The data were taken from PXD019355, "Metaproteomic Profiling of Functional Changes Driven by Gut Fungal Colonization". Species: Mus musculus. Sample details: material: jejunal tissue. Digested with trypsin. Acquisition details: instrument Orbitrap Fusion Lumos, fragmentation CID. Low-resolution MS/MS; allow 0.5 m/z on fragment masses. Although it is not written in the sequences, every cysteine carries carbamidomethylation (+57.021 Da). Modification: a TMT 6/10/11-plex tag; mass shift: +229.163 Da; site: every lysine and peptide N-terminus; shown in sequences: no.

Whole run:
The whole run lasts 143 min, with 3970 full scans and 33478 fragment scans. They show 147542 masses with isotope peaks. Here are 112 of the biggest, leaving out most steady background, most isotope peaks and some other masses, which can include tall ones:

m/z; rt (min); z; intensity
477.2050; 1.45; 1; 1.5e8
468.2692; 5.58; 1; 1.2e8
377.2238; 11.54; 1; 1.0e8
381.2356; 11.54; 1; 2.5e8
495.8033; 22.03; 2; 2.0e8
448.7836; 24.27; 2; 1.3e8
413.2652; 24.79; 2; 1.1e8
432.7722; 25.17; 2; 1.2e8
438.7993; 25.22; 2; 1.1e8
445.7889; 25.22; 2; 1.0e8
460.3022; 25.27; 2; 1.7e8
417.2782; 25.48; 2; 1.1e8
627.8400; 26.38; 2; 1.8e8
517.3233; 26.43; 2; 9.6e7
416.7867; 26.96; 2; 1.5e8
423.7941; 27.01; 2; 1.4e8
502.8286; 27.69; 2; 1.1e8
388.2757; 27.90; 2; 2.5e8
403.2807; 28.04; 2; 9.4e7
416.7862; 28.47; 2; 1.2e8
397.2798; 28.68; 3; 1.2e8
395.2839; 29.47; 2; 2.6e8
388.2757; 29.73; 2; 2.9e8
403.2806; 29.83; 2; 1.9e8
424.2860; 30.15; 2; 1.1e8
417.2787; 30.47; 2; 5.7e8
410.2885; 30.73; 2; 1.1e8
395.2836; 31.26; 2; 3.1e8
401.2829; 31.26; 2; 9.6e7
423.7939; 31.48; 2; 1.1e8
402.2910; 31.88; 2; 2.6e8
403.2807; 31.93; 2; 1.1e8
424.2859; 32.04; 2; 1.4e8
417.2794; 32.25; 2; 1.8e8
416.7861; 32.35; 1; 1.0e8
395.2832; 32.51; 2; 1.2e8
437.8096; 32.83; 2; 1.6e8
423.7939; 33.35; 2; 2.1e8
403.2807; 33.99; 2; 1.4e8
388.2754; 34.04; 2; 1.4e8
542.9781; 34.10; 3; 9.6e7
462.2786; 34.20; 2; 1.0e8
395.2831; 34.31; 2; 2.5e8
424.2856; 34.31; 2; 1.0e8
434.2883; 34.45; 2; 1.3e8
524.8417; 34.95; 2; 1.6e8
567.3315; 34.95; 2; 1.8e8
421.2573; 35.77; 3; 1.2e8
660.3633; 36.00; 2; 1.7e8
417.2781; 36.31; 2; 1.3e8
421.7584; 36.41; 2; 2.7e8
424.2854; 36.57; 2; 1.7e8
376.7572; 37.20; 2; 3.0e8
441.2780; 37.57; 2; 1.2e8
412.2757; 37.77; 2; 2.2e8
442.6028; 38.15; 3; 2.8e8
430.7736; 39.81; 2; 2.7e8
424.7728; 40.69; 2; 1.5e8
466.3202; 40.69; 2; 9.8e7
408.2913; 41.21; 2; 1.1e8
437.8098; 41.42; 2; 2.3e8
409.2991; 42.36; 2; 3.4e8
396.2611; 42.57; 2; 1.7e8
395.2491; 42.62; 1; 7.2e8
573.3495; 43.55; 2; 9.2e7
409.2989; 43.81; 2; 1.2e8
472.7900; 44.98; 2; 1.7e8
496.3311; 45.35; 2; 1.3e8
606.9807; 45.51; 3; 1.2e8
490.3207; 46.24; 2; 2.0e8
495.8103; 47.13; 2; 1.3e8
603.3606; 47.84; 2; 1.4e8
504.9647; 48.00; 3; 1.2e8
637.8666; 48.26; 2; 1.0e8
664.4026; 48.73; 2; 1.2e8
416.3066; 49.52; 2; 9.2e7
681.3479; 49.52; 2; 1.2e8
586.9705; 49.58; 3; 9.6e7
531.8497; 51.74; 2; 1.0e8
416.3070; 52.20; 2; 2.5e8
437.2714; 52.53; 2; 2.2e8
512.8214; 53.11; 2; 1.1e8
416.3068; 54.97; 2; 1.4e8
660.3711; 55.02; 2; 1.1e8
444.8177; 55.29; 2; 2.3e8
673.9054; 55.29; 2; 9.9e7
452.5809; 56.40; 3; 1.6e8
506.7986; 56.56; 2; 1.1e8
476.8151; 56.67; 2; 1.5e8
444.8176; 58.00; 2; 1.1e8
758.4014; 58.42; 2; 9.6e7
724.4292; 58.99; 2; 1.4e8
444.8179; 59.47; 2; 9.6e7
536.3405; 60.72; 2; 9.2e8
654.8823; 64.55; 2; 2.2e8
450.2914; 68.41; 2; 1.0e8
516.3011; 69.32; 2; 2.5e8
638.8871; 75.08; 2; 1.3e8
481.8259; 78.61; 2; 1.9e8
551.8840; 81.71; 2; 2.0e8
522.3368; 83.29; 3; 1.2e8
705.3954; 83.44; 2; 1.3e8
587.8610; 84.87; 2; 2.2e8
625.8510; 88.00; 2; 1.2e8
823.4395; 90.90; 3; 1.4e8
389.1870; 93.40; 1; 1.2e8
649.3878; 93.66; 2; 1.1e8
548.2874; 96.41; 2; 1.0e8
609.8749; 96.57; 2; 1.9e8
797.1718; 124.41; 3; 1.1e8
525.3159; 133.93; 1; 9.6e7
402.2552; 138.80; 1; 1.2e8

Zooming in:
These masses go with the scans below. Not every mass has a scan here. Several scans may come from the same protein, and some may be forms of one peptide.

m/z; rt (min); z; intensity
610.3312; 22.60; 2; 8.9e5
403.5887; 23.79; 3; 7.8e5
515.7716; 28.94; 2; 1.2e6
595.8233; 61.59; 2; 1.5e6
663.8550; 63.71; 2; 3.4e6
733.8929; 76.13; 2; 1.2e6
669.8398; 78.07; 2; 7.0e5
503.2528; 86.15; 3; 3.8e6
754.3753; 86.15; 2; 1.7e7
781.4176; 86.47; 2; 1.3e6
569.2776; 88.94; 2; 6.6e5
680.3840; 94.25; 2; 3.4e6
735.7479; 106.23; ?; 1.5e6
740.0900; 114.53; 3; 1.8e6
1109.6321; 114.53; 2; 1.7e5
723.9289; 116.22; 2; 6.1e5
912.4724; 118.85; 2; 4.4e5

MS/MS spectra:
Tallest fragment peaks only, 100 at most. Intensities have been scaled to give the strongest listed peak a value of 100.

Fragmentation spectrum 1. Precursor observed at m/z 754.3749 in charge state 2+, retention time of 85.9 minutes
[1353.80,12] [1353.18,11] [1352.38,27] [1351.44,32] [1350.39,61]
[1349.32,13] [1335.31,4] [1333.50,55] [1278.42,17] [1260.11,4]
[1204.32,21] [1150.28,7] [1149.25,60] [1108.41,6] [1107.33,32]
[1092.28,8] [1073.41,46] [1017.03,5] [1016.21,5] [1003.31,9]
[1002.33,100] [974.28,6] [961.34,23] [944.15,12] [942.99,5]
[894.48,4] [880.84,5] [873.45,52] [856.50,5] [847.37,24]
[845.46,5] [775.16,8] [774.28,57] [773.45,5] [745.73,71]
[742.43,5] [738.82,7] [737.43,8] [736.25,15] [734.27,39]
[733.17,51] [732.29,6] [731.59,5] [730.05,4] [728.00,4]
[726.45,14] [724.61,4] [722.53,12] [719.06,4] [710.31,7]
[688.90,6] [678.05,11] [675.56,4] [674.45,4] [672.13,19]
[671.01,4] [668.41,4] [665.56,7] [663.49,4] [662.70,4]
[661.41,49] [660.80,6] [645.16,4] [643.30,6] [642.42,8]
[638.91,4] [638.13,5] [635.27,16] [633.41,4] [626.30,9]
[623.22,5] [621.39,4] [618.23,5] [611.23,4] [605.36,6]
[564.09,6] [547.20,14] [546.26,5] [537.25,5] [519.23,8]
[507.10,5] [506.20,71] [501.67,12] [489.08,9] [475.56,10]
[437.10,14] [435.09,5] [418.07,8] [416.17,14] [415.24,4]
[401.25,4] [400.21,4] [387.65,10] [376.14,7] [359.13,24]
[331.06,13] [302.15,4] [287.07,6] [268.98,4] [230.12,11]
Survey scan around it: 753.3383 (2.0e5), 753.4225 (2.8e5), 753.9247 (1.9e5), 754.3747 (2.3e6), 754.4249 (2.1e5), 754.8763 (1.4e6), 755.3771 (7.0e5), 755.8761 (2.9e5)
Shortlist:
#1 EGMNIVEAMER (99%)
Peak annotations: b7 (1002.33) | y4 (506.20) | precursor-H2O²⁺ (745.73) | y10 (1149.25) | b5 (774.28) | b10 (1333.50) | b6 (873.45) | b4 (661.41) | b8 (1073.41) | y6 (734.27) | y7 (847.37) | b1 (359.13) | y8 (961.34) | b9 (1204.32) | y5 (635.27) | b3 (547.20) | b2 (416.17) | a1 (331.06) | y4-NH3 (489.08) | b7 M+1 (1003.31) | a3 (519.23) | y3-NH3 (418.07) | b5 M+1 (775.16) | y10 M+1 (1150.28) | y2-NH3 (287.07) | y5-NH3 (618.23) | y4 M+1 (507.10) | y3 (435.09) | b6-NH3 (856.50)

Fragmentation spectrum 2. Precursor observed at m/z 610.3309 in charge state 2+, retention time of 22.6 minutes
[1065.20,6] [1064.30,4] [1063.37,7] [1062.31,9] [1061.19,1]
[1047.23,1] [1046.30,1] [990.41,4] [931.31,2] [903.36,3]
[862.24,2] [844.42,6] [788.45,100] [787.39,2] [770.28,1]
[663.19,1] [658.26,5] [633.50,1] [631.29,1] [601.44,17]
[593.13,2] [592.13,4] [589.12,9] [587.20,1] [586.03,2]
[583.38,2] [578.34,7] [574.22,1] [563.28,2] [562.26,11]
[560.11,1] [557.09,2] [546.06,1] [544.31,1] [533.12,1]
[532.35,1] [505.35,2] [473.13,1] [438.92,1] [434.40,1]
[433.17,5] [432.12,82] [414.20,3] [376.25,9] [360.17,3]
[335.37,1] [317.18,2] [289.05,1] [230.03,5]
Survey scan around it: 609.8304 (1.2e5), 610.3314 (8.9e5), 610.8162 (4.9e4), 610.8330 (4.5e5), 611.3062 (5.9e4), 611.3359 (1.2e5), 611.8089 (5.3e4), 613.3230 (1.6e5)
Shortlist:
#1 SDPEGEK (95%)
Peak annotations: y5 (788.45) | b2 (432.12) | precursor-H2O²⁺ (601.44) | y3 (562.26) | y1 (376.25) | b6 (844.42) | b2 M+1 (433.17) | b4 (658.26) | y6 (903.36) | b2-H2O (414.20) | b1 (317.18) | y3 M+1 (563.28)

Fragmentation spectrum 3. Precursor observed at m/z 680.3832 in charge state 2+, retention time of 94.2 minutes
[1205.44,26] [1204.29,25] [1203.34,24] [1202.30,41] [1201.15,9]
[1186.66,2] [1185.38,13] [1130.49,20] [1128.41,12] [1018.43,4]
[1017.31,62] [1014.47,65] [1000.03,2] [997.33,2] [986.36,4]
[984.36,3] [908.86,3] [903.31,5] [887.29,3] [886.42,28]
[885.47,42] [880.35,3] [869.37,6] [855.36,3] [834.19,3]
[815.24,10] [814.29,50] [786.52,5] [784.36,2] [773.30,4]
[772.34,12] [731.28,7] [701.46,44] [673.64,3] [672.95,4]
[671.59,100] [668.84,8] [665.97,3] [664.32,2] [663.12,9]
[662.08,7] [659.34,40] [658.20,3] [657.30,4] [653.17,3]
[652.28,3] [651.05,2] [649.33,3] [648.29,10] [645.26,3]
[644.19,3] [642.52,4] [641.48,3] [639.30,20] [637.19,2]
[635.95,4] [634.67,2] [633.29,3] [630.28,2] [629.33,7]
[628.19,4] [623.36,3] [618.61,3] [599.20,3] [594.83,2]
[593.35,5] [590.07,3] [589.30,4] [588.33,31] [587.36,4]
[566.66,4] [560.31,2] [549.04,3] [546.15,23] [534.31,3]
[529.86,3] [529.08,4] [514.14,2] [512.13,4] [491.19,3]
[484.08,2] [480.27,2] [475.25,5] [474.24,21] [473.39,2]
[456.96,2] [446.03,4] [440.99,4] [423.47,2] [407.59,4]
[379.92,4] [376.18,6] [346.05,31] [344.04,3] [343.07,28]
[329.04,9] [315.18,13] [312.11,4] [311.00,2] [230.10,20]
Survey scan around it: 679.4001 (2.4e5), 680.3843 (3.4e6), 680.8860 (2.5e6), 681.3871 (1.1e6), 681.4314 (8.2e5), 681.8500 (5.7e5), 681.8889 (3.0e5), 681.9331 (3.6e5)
Shortlist:
#1 LMNLLAENGR (99%)
Peak annotations: precursor-H2O²⁺ (671.59) | b7 (1014.47) | y9 (1017.31) | b5 (814.29) | b4 (701.46) | b6 (885.47) | y6 (659.34) | y3 (346.05) | b3 (588.33) | b1 (343.07) | y5 (546.15) | b2 (474.24) | a1 (315.18) | b9 (1185.38) | y7 (772.34) | b8 (1128.41) | b5 M+1 (815.24) | y3-NH3 (329.04) | y8-NH3 (869.37) | y9 M+1 (1018.43) | y5-NH3 (529.08) | y7 M+1 (773.30) | b3 M+1 (589.30) | a3 (560.31)

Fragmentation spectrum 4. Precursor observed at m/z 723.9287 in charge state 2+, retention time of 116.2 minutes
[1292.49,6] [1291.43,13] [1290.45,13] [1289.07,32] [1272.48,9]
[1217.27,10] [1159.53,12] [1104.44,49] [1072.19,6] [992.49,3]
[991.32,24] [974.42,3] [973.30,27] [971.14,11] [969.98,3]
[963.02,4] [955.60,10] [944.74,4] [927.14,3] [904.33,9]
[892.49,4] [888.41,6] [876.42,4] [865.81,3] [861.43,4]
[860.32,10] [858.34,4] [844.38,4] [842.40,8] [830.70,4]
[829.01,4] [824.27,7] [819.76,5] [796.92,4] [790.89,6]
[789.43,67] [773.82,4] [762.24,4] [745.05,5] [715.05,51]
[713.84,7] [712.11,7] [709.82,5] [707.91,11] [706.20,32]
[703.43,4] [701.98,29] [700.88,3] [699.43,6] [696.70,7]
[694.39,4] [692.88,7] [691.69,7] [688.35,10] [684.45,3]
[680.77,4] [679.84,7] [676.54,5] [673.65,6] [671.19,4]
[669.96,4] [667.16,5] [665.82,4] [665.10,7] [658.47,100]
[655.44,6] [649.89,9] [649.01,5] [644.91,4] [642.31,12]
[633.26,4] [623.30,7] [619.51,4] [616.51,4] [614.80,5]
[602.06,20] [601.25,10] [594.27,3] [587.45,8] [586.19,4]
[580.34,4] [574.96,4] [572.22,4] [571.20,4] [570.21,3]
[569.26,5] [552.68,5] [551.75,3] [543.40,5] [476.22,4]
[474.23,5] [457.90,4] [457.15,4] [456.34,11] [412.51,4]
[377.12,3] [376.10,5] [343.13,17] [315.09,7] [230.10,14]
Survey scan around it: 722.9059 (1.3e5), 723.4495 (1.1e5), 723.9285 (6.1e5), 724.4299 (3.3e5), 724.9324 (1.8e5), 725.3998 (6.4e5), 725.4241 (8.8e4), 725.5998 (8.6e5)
Shortlist:
#1 ILSDTTLWLR (99%)
Peak annotations: b4 (658.47) | y6 (789.43) | precursor-H2O²⁺ (715.05) | y9 (1104.44) | b7 or y8-H2O (973.30) | y8 (991.32) | b1 (343.13) | b8 (1159.53) | b2 (456.34) | b7-H2O (955.60) | y5 (688.35) | b6 (860.32) | y7 (904.33) | b9 (1272.48) | b6-H2O (842.40) | y4 (587.45) | a1 (315.09) | y4-H2O (569.26) | y3 (474.23) | b3 (543.40) | b6 M+1 (861.43) | y8 M+1 (992.49)

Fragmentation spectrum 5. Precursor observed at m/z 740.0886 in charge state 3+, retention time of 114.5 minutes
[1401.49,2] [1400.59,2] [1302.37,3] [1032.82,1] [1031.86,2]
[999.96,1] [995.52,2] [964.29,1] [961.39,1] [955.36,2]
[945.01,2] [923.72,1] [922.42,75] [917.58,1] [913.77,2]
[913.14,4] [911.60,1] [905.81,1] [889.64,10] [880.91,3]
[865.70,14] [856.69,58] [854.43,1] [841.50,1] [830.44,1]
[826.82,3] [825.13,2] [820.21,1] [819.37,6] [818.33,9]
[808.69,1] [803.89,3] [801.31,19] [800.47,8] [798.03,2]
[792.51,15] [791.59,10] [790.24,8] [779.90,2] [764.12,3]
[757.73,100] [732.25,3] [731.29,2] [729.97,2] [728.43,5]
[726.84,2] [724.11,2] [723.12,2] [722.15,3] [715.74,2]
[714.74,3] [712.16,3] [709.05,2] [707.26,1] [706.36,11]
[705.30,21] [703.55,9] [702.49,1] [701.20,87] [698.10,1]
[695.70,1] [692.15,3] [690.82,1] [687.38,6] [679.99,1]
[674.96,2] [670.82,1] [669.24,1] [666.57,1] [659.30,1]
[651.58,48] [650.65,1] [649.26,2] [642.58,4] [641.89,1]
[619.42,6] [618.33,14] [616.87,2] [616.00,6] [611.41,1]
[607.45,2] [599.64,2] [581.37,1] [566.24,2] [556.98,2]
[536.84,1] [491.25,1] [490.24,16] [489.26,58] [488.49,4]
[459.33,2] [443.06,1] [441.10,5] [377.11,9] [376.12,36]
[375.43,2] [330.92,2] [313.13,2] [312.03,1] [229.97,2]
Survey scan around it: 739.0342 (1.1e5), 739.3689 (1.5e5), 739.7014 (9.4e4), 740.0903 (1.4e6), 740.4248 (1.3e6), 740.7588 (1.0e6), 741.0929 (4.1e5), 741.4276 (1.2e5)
Shortlist:
#1 TVTTASPLDDAVLSELK (99%)
Peak annotations: b13²⁺ (757.73) | b12²⁺ (701.20) | b16²⁺ (922.42) | b15-H2O²⁺ (856.69) | y2 (489.26) | b11²⁺ (651.58) | y1 (376.12) | y4 (705.30) | b14²⁺ or y5-NH3 (801.31) | y2 M+1 (490.24) | b15²⁺ (865.70) | y3 (618.33) | y4 M+1 (706.36) | y5 (818.33) | y1 M+1 (377.11) | y5-H2O (800.47) | b6 (790.24) | y5 M+1 (819.37) | b10²⁺ (616.00) | y4-H2O (687.38) | y3 M+1 (619.42) | y11²⁺ (714.74) | b12 (1400.59) | b12 M+1 (1401.49)

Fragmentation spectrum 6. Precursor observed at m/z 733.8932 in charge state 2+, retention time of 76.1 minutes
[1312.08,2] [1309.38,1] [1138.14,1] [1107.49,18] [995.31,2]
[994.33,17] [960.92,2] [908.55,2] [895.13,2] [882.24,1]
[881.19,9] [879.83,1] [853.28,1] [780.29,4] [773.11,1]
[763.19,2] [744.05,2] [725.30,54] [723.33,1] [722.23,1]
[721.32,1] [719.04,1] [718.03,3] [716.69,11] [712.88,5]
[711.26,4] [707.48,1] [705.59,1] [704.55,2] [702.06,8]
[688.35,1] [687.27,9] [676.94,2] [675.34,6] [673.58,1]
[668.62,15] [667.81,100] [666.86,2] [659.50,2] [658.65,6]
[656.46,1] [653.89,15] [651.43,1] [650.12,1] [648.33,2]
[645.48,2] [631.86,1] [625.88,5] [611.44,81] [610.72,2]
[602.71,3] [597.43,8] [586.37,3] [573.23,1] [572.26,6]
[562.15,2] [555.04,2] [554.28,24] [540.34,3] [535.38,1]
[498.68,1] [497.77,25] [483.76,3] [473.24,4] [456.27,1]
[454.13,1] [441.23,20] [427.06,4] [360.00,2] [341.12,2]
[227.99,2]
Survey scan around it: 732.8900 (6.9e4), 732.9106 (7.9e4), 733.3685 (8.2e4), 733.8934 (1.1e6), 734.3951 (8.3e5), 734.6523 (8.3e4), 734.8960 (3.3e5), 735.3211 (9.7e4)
Shortlist:
#1 NIDDGHIININ (99%)
Peak annotations: b10²⁺ (667.81) | b9²⁺ (611.44) | b7²⁺ (497.77) | b3-H2O (554.28) | b6²⁺ (441.23) | b8 (1107.49) | b7 (994.33) | b6 (881.19) | b4 (687.27) | b3 (572.26) | y7 (780.29) | y4 (473.24) | y5 (586.37) | b7 M+1 (995.31) | y2-H2O (227.99) | b4 M+1 (688.35) | b3 M+1 (573.23) | b6 M+1 (882.24)

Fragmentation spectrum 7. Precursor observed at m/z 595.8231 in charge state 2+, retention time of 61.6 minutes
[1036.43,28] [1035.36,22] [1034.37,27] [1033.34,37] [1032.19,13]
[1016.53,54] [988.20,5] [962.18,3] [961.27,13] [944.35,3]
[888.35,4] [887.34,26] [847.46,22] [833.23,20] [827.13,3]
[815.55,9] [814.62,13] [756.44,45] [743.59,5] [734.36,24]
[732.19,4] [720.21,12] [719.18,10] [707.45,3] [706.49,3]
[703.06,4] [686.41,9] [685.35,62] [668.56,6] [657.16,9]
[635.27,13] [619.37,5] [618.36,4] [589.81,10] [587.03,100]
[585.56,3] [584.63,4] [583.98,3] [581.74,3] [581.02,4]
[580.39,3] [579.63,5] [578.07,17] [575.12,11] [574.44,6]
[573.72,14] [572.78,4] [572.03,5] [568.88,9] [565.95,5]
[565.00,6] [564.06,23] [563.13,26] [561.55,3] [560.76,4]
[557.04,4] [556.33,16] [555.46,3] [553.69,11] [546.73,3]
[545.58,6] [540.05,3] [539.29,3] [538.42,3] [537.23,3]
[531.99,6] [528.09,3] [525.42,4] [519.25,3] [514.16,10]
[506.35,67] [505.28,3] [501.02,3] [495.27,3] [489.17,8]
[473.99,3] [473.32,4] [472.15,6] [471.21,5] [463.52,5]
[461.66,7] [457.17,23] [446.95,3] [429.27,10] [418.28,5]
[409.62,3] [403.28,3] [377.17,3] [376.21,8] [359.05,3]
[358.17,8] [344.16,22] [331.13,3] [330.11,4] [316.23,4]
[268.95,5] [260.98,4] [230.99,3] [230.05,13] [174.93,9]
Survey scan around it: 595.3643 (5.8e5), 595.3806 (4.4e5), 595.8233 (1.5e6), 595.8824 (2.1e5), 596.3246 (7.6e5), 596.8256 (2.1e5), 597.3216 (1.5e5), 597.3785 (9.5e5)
Compared with scan 1, this peptide measures about 317.10 Da lighter. The peaks in common include that scan's y4, y5, y6 and y7. Shifted by that mass: that scan's b4 to 344.16 (b1 here), b5 to 457.17 (b2 here), b6 to 556.33 (b3 here), b7 to 685.35 (b4 here), b8 to 756.44 (b5 here).
Shortlist:
#1 NIVEAMER (99%)
Peak annotations: precursor-H2O²⁺ (587.03) | y4 (506.35) | b4 (685.35) | b7 (1016.53) | b5 (756.44) | b6 (887.34) | y6 (734.36) | b2 (457.17) | y7 (847.46) | b1 (344.16) | b3 (556.33) | y5 (635.27) | a2 (429.27) | b4 M+1 (686.41) | y4-NH3 (489.17) | b6 M+1 (888.35) | a1 (316.23) | b3-H2O (538.42)

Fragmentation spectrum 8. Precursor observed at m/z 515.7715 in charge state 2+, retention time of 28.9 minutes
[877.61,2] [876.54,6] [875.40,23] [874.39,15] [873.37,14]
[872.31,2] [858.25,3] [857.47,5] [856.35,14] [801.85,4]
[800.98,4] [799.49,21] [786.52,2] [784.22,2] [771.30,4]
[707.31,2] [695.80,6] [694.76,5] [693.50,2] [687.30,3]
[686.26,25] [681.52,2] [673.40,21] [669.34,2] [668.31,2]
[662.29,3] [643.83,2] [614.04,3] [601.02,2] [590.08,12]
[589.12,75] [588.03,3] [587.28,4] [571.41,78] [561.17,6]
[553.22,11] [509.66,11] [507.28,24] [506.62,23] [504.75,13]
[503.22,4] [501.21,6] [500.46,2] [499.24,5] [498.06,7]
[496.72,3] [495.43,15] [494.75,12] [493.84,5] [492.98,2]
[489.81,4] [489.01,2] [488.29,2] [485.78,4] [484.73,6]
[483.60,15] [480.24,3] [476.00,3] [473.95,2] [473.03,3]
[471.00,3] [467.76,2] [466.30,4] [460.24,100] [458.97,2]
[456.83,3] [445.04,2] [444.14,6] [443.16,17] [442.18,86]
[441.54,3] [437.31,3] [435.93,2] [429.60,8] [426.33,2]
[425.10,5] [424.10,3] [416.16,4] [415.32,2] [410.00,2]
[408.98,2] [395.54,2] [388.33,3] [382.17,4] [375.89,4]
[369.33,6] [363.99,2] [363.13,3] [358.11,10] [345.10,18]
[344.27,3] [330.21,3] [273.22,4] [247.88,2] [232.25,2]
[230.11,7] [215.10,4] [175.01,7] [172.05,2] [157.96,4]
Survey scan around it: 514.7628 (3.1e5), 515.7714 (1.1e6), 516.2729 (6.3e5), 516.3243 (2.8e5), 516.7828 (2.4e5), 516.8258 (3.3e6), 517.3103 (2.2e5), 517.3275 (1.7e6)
Shortlist:
#1 DDEPLGR (98%)
Peak annotations: b2 (460.24) | y4 (442.18) | y5 (571.41) | b3 (589.12) | y6 or b4 (686.26) | precursor-H2O²⁺ (506.62) | y3 or b1 (345.10) | y4 M+1 (443.16) | b6 (856.35) | b3 M+1 (590.08) | y5-H2O (553.22) | y1 (175.01) | a3 (561.17) | b6 M+1 (857.47)

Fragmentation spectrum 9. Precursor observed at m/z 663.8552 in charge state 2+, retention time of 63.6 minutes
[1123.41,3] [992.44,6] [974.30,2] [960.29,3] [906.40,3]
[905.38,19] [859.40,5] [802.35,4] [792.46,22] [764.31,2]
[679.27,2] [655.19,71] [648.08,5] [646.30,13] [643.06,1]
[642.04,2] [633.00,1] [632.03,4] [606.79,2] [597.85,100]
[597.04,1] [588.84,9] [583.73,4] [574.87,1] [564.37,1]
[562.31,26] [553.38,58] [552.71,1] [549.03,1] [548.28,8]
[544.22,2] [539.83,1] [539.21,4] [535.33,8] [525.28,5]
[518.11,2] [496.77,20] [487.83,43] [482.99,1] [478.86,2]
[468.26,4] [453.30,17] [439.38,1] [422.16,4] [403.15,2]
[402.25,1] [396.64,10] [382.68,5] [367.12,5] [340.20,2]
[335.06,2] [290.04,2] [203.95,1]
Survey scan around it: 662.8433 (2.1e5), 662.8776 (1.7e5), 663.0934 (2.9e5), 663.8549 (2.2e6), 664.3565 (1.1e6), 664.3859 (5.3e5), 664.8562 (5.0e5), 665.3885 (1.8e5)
Shortlist:
#1 HTGPGILSMAN (99%)
Peak annotations: b10²⁺ (597.85) | precursor-H2O²⁺ (655.19) | b9-H2O²⁺ (553.38) | b8-H2O²⁺ (487.83) | b9²⁺ (562.31) | b6 (792.46) | b8²⁺ (496.77) | b7 (905.38) | b7²⁺ (453.30) | b6²⁺ (396.64) | b10-H2O²⁺ (588.84) | y5 (535.33) | b8 (992.44) | y9 (859.40) | b3 (525.28) | b1 (367.12) | y4 (422.16) | y8 (802.35) | b2 (468.26) | b7 M+1 (906.40) | y3 (335.06)

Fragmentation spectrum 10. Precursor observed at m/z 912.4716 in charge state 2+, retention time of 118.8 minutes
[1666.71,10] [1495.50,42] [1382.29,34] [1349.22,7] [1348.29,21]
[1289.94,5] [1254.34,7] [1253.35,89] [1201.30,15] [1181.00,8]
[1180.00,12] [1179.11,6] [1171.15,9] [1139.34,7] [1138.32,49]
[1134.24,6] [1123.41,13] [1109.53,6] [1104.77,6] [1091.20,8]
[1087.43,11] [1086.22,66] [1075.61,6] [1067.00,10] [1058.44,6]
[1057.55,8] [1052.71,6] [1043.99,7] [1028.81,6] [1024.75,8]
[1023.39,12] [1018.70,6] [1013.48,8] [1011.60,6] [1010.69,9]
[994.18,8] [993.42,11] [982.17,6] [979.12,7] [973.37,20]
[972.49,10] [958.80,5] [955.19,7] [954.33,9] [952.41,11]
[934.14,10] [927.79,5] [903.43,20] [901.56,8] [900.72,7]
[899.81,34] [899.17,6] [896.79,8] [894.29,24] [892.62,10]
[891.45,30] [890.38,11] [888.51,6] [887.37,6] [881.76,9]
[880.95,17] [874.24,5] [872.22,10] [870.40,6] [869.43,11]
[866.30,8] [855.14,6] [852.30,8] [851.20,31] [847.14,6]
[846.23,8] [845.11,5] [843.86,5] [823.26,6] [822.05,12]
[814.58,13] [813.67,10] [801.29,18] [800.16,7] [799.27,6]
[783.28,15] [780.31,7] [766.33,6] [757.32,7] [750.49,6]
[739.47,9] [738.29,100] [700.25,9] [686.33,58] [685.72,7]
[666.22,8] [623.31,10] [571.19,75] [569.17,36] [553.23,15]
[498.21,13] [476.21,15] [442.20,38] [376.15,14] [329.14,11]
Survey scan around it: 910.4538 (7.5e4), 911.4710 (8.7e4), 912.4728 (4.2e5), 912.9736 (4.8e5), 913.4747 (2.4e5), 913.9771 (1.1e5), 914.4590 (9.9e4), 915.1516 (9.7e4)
Relative to scan 8, this peptide measures about 793.40 Da heavier. The peaks in common include scan 8's y4 and y5. Moved by the same mass: that scan's b2 to 1253.35 (b9 here), b3 to 1382.29 (b10 here).
Shortlist:
#1 VFFDITADDEPLGR (99%)
Peak annotations: b4 (738.29) | b9 (1253.35) | y5 (571.19) | y10 (1086.22) | y6 (686.33) | b8 (1138.32) | y13 (1495.50) | y4 (442.20) | b10 (1382.29) | b5 (851.20) | y12 (1348.29) | precursor-H2O²⁺ (903.43) | y9 (973.37) | y7 (801.29) | b2 (476.21) | y11 (1201.30) | b7 (1023.39) | b1 (329.14) | b6 (952.41) | b3 (623.31) | y8 (872.22) | b6-H2O (934.14) | b4 M+1 (739.47) | b5 M+1 (852.30) | y12 M+1 (1349.22) | b9 M+1 (1254.34) | b8 M+1 (1139.34) | y8-NH3 (855.14)

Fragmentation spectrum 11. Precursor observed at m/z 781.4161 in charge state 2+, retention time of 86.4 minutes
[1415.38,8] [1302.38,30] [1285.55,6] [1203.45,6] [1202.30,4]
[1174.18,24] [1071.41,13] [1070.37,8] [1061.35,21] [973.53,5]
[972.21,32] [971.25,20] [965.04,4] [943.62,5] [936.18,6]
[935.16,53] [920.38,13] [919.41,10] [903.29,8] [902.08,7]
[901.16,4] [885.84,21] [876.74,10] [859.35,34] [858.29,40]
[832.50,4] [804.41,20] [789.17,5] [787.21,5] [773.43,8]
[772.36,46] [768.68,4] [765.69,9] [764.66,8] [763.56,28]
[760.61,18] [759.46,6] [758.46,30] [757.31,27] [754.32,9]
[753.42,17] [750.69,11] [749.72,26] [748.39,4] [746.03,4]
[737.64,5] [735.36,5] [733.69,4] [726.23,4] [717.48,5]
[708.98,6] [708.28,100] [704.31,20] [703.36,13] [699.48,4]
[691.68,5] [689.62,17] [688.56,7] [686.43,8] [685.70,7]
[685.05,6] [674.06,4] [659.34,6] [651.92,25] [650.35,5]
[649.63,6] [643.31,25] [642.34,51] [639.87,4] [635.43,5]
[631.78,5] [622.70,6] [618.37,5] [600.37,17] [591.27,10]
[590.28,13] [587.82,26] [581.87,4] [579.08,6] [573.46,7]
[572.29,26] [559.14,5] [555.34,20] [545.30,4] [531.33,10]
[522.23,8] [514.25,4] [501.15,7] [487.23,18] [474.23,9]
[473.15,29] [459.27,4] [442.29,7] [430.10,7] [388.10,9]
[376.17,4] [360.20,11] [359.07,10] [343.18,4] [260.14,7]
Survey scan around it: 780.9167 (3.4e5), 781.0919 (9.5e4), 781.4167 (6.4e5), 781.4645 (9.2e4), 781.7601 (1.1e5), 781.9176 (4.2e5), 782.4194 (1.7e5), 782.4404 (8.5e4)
Shortlist:
#1 SLETENSALQLQ (99%)
Peak annotations: precursor-H2O²⁺ (772.36) | b7-H2O (972.21) | b10 (1302.38) | y5 (572.29) | b8 (1061.35) | a3 (531.33) | y3 (388.10) | b6 (903.29) | b2 (430.10) | y5 M+1 (573.46) | y4 (501.15) | y2 (260.14) | b10-NH3 (1285.55) | b3 (559.14) | b5 (789.17)

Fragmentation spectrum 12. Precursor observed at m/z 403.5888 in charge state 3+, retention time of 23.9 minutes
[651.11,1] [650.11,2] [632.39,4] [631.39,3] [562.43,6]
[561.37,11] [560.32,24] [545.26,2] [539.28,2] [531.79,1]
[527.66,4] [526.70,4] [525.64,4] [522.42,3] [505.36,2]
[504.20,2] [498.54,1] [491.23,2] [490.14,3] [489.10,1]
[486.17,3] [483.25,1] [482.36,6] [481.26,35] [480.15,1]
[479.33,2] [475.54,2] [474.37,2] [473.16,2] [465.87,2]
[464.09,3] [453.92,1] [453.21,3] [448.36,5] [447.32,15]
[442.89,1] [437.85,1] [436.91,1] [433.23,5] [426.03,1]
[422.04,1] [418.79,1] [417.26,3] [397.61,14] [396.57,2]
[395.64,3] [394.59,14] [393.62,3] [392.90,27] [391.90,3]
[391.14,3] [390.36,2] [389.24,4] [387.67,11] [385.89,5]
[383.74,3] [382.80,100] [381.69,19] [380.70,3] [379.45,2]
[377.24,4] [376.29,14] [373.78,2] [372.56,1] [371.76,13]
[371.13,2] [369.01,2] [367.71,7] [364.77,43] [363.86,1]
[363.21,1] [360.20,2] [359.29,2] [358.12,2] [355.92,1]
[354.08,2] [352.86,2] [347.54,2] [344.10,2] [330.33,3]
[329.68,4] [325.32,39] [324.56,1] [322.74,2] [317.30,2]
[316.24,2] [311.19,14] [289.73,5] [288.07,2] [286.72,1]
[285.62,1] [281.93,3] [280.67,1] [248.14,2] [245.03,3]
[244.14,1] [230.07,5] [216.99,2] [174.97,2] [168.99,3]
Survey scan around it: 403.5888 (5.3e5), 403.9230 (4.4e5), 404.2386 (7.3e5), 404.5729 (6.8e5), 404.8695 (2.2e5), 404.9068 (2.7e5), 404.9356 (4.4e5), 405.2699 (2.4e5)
Shortlist:
#1 NHPALAK (99%)
Peak annotations: y5²⁺ (364.77) | b4²⁺ (325.32) | b2 (481.26) | y3 (560.32) | b5²⁺ (381.69) | y2 (447.32) | precursor-H2O³⁺ (397.61) | y1 (376.29) | y3 M+1 (561.37) | b2 M+1 (482.36) | y2 M+1 (448.36) | y1 M+1 (377.24)

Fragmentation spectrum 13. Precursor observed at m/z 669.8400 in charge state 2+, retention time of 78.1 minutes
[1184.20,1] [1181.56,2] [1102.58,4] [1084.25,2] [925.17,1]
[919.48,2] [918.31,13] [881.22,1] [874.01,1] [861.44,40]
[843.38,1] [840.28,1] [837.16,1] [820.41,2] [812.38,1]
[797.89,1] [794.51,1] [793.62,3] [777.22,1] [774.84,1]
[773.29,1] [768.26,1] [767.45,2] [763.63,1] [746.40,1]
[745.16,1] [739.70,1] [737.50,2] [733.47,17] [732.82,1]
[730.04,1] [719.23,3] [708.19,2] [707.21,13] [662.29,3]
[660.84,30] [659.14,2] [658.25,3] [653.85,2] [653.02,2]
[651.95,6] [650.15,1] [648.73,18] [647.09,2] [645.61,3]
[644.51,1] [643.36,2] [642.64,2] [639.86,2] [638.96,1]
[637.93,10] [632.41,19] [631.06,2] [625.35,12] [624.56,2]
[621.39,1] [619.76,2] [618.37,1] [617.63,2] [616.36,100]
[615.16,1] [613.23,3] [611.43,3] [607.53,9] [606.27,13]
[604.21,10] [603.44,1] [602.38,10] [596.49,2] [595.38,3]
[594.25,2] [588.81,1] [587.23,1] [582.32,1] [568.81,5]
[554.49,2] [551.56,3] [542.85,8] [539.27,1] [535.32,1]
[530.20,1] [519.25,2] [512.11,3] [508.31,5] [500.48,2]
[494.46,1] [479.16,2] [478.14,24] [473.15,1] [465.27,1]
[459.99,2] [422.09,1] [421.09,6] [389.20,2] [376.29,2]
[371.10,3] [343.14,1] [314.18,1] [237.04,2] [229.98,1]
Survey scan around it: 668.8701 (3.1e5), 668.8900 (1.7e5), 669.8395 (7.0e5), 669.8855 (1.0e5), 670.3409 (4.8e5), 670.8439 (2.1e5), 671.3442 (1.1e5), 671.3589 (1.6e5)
Shortlist:
#1 DSSITQGPSFA (99%)
Peak annotations: b6 (861.44) | precursor-H2O²⁺ (660.84) | y5 (478.14) | b4 (632.41) | b5 (733.47) | y6 (606.27) | b7 (918.31) | y7 (707.21) | a4 (604.21) | y4 (421.09) | b9 (1102.58) | y2 (237.04) | b7 M+1 (919.48) | y7 M+1 (708.19) | y5 M+1 (479.16) | y4 M+1 (422.09)

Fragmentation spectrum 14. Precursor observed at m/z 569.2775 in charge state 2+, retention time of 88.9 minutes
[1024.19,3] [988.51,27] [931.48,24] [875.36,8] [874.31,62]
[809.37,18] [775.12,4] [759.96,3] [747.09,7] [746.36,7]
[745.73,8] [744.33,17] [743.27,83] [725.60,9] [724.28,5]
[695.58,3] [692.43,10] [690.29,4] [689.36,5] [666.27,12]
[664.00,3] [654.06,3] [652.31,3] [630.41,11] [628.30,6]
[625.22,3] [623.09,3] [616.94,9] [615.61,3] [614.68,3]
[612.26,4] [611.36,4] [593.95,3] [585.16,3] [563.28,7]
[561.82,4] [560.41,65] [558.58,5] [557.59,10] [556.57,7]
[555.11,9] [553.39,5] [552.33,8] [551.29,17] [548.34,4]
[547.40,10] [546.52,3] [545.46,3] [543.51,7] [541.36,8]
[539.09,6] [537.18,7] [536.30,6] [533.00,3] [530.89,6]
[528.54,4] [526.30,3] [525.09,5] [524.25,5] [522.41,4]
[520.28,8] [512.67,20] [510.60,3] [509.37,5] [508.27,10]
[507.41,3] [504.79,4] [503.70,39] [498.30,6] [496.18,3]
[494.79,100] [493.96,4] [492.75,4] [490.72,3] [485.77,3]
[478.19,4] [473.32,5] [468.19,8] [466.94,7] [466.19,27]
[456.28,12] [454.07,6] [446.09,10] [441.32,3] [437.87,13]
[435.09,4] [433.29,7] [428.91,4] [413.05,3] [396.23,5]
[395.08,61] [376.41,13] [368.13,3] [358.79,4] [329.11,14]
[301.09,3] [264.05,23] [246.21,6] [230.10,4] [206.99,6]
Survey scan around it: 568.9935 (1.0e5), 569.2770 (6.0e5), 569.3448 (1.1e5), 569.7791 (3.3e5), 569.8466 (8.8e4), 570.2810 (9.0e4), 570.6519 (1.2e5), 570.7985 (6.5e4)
Shortlist:
#1 TDPSIMGGM (99%)
Peak annotations: b5 (743.27) | precursor-H2O²⁺ (560.41) | b6 (874.31) | y4 (395.08) | b8 (988.51) | b7 (931.48) | y3 (264.05) | b5 M+1 (744.33) | b4 (630.41) | b2 (446.09) | y7 (692.43) | y5 (508.27) | b6 M+1 (875.36) | y2 (206.99) | y4 M+1 (396.23) | b4-H2O (612.26)

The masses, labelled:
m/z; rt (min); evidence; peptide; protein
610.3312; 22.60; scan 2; SDPEGEK; Pdxdc1
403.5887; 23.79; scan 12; NHPALAK; Abat
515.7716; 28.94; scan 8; DDEPLGR; Ppia
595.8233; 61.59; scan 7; NIVEAMER; Ppia
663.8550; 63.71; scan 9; HTGPGILSMAN; Ppia (or a close relative)
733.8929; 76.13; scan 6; NIDDGHIININ; Dhrs11
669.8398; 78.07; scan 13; DSSITQGPSFA; Myh11
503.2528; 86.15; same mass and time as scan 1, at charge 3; EGMNIVEAMER; Ppia
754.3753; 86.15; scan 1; EGMNIVEAMER; Ppia
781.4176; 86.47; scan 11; SLETENSALQLQ; Lmnb1
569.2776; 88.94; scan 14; TDPSIMGGM; Atp5po
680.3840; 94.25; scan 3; LMNLLAENGR; Atp5po
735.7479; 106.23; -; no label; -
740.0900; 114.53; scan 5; TVTTASPLDDAVLSELK; Atp5po
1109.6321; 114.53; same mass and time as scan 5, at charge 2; TVTTASPLDDAVLSELK; Atp5po
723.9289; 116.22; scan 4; ILSDTTLWLR; Pdxdc1
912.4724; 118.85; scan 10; VFFDITADDEPLGR; Ppia

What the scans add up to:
- Scans 1, 7, 8, 9 and 10: 5 peptides of Peptidyl-prolyl cis-trans isomerase A (Ppia, P17742). These scans cover residues 6-19, 92-102 and 134-144 of its 164 residues. 1 of the peptides could also come from a close relative.
- Scans 2 and 4: 2 peptides of Pyridoxal-dependent decarboxylase domain-containing protein 1 (Pdxdc1, Q99K01). These scans cover residues 117-126 and 537-543 of its 787 residues.
- Scans 3, 5 and 14: 3 peptides of ATP synthase peripheral stalk subunit OSCP, mitochondrial (Atp5po, Q9DB20). These scans cover residues 108-117, 142-158 and 177-185 of its 213 residues.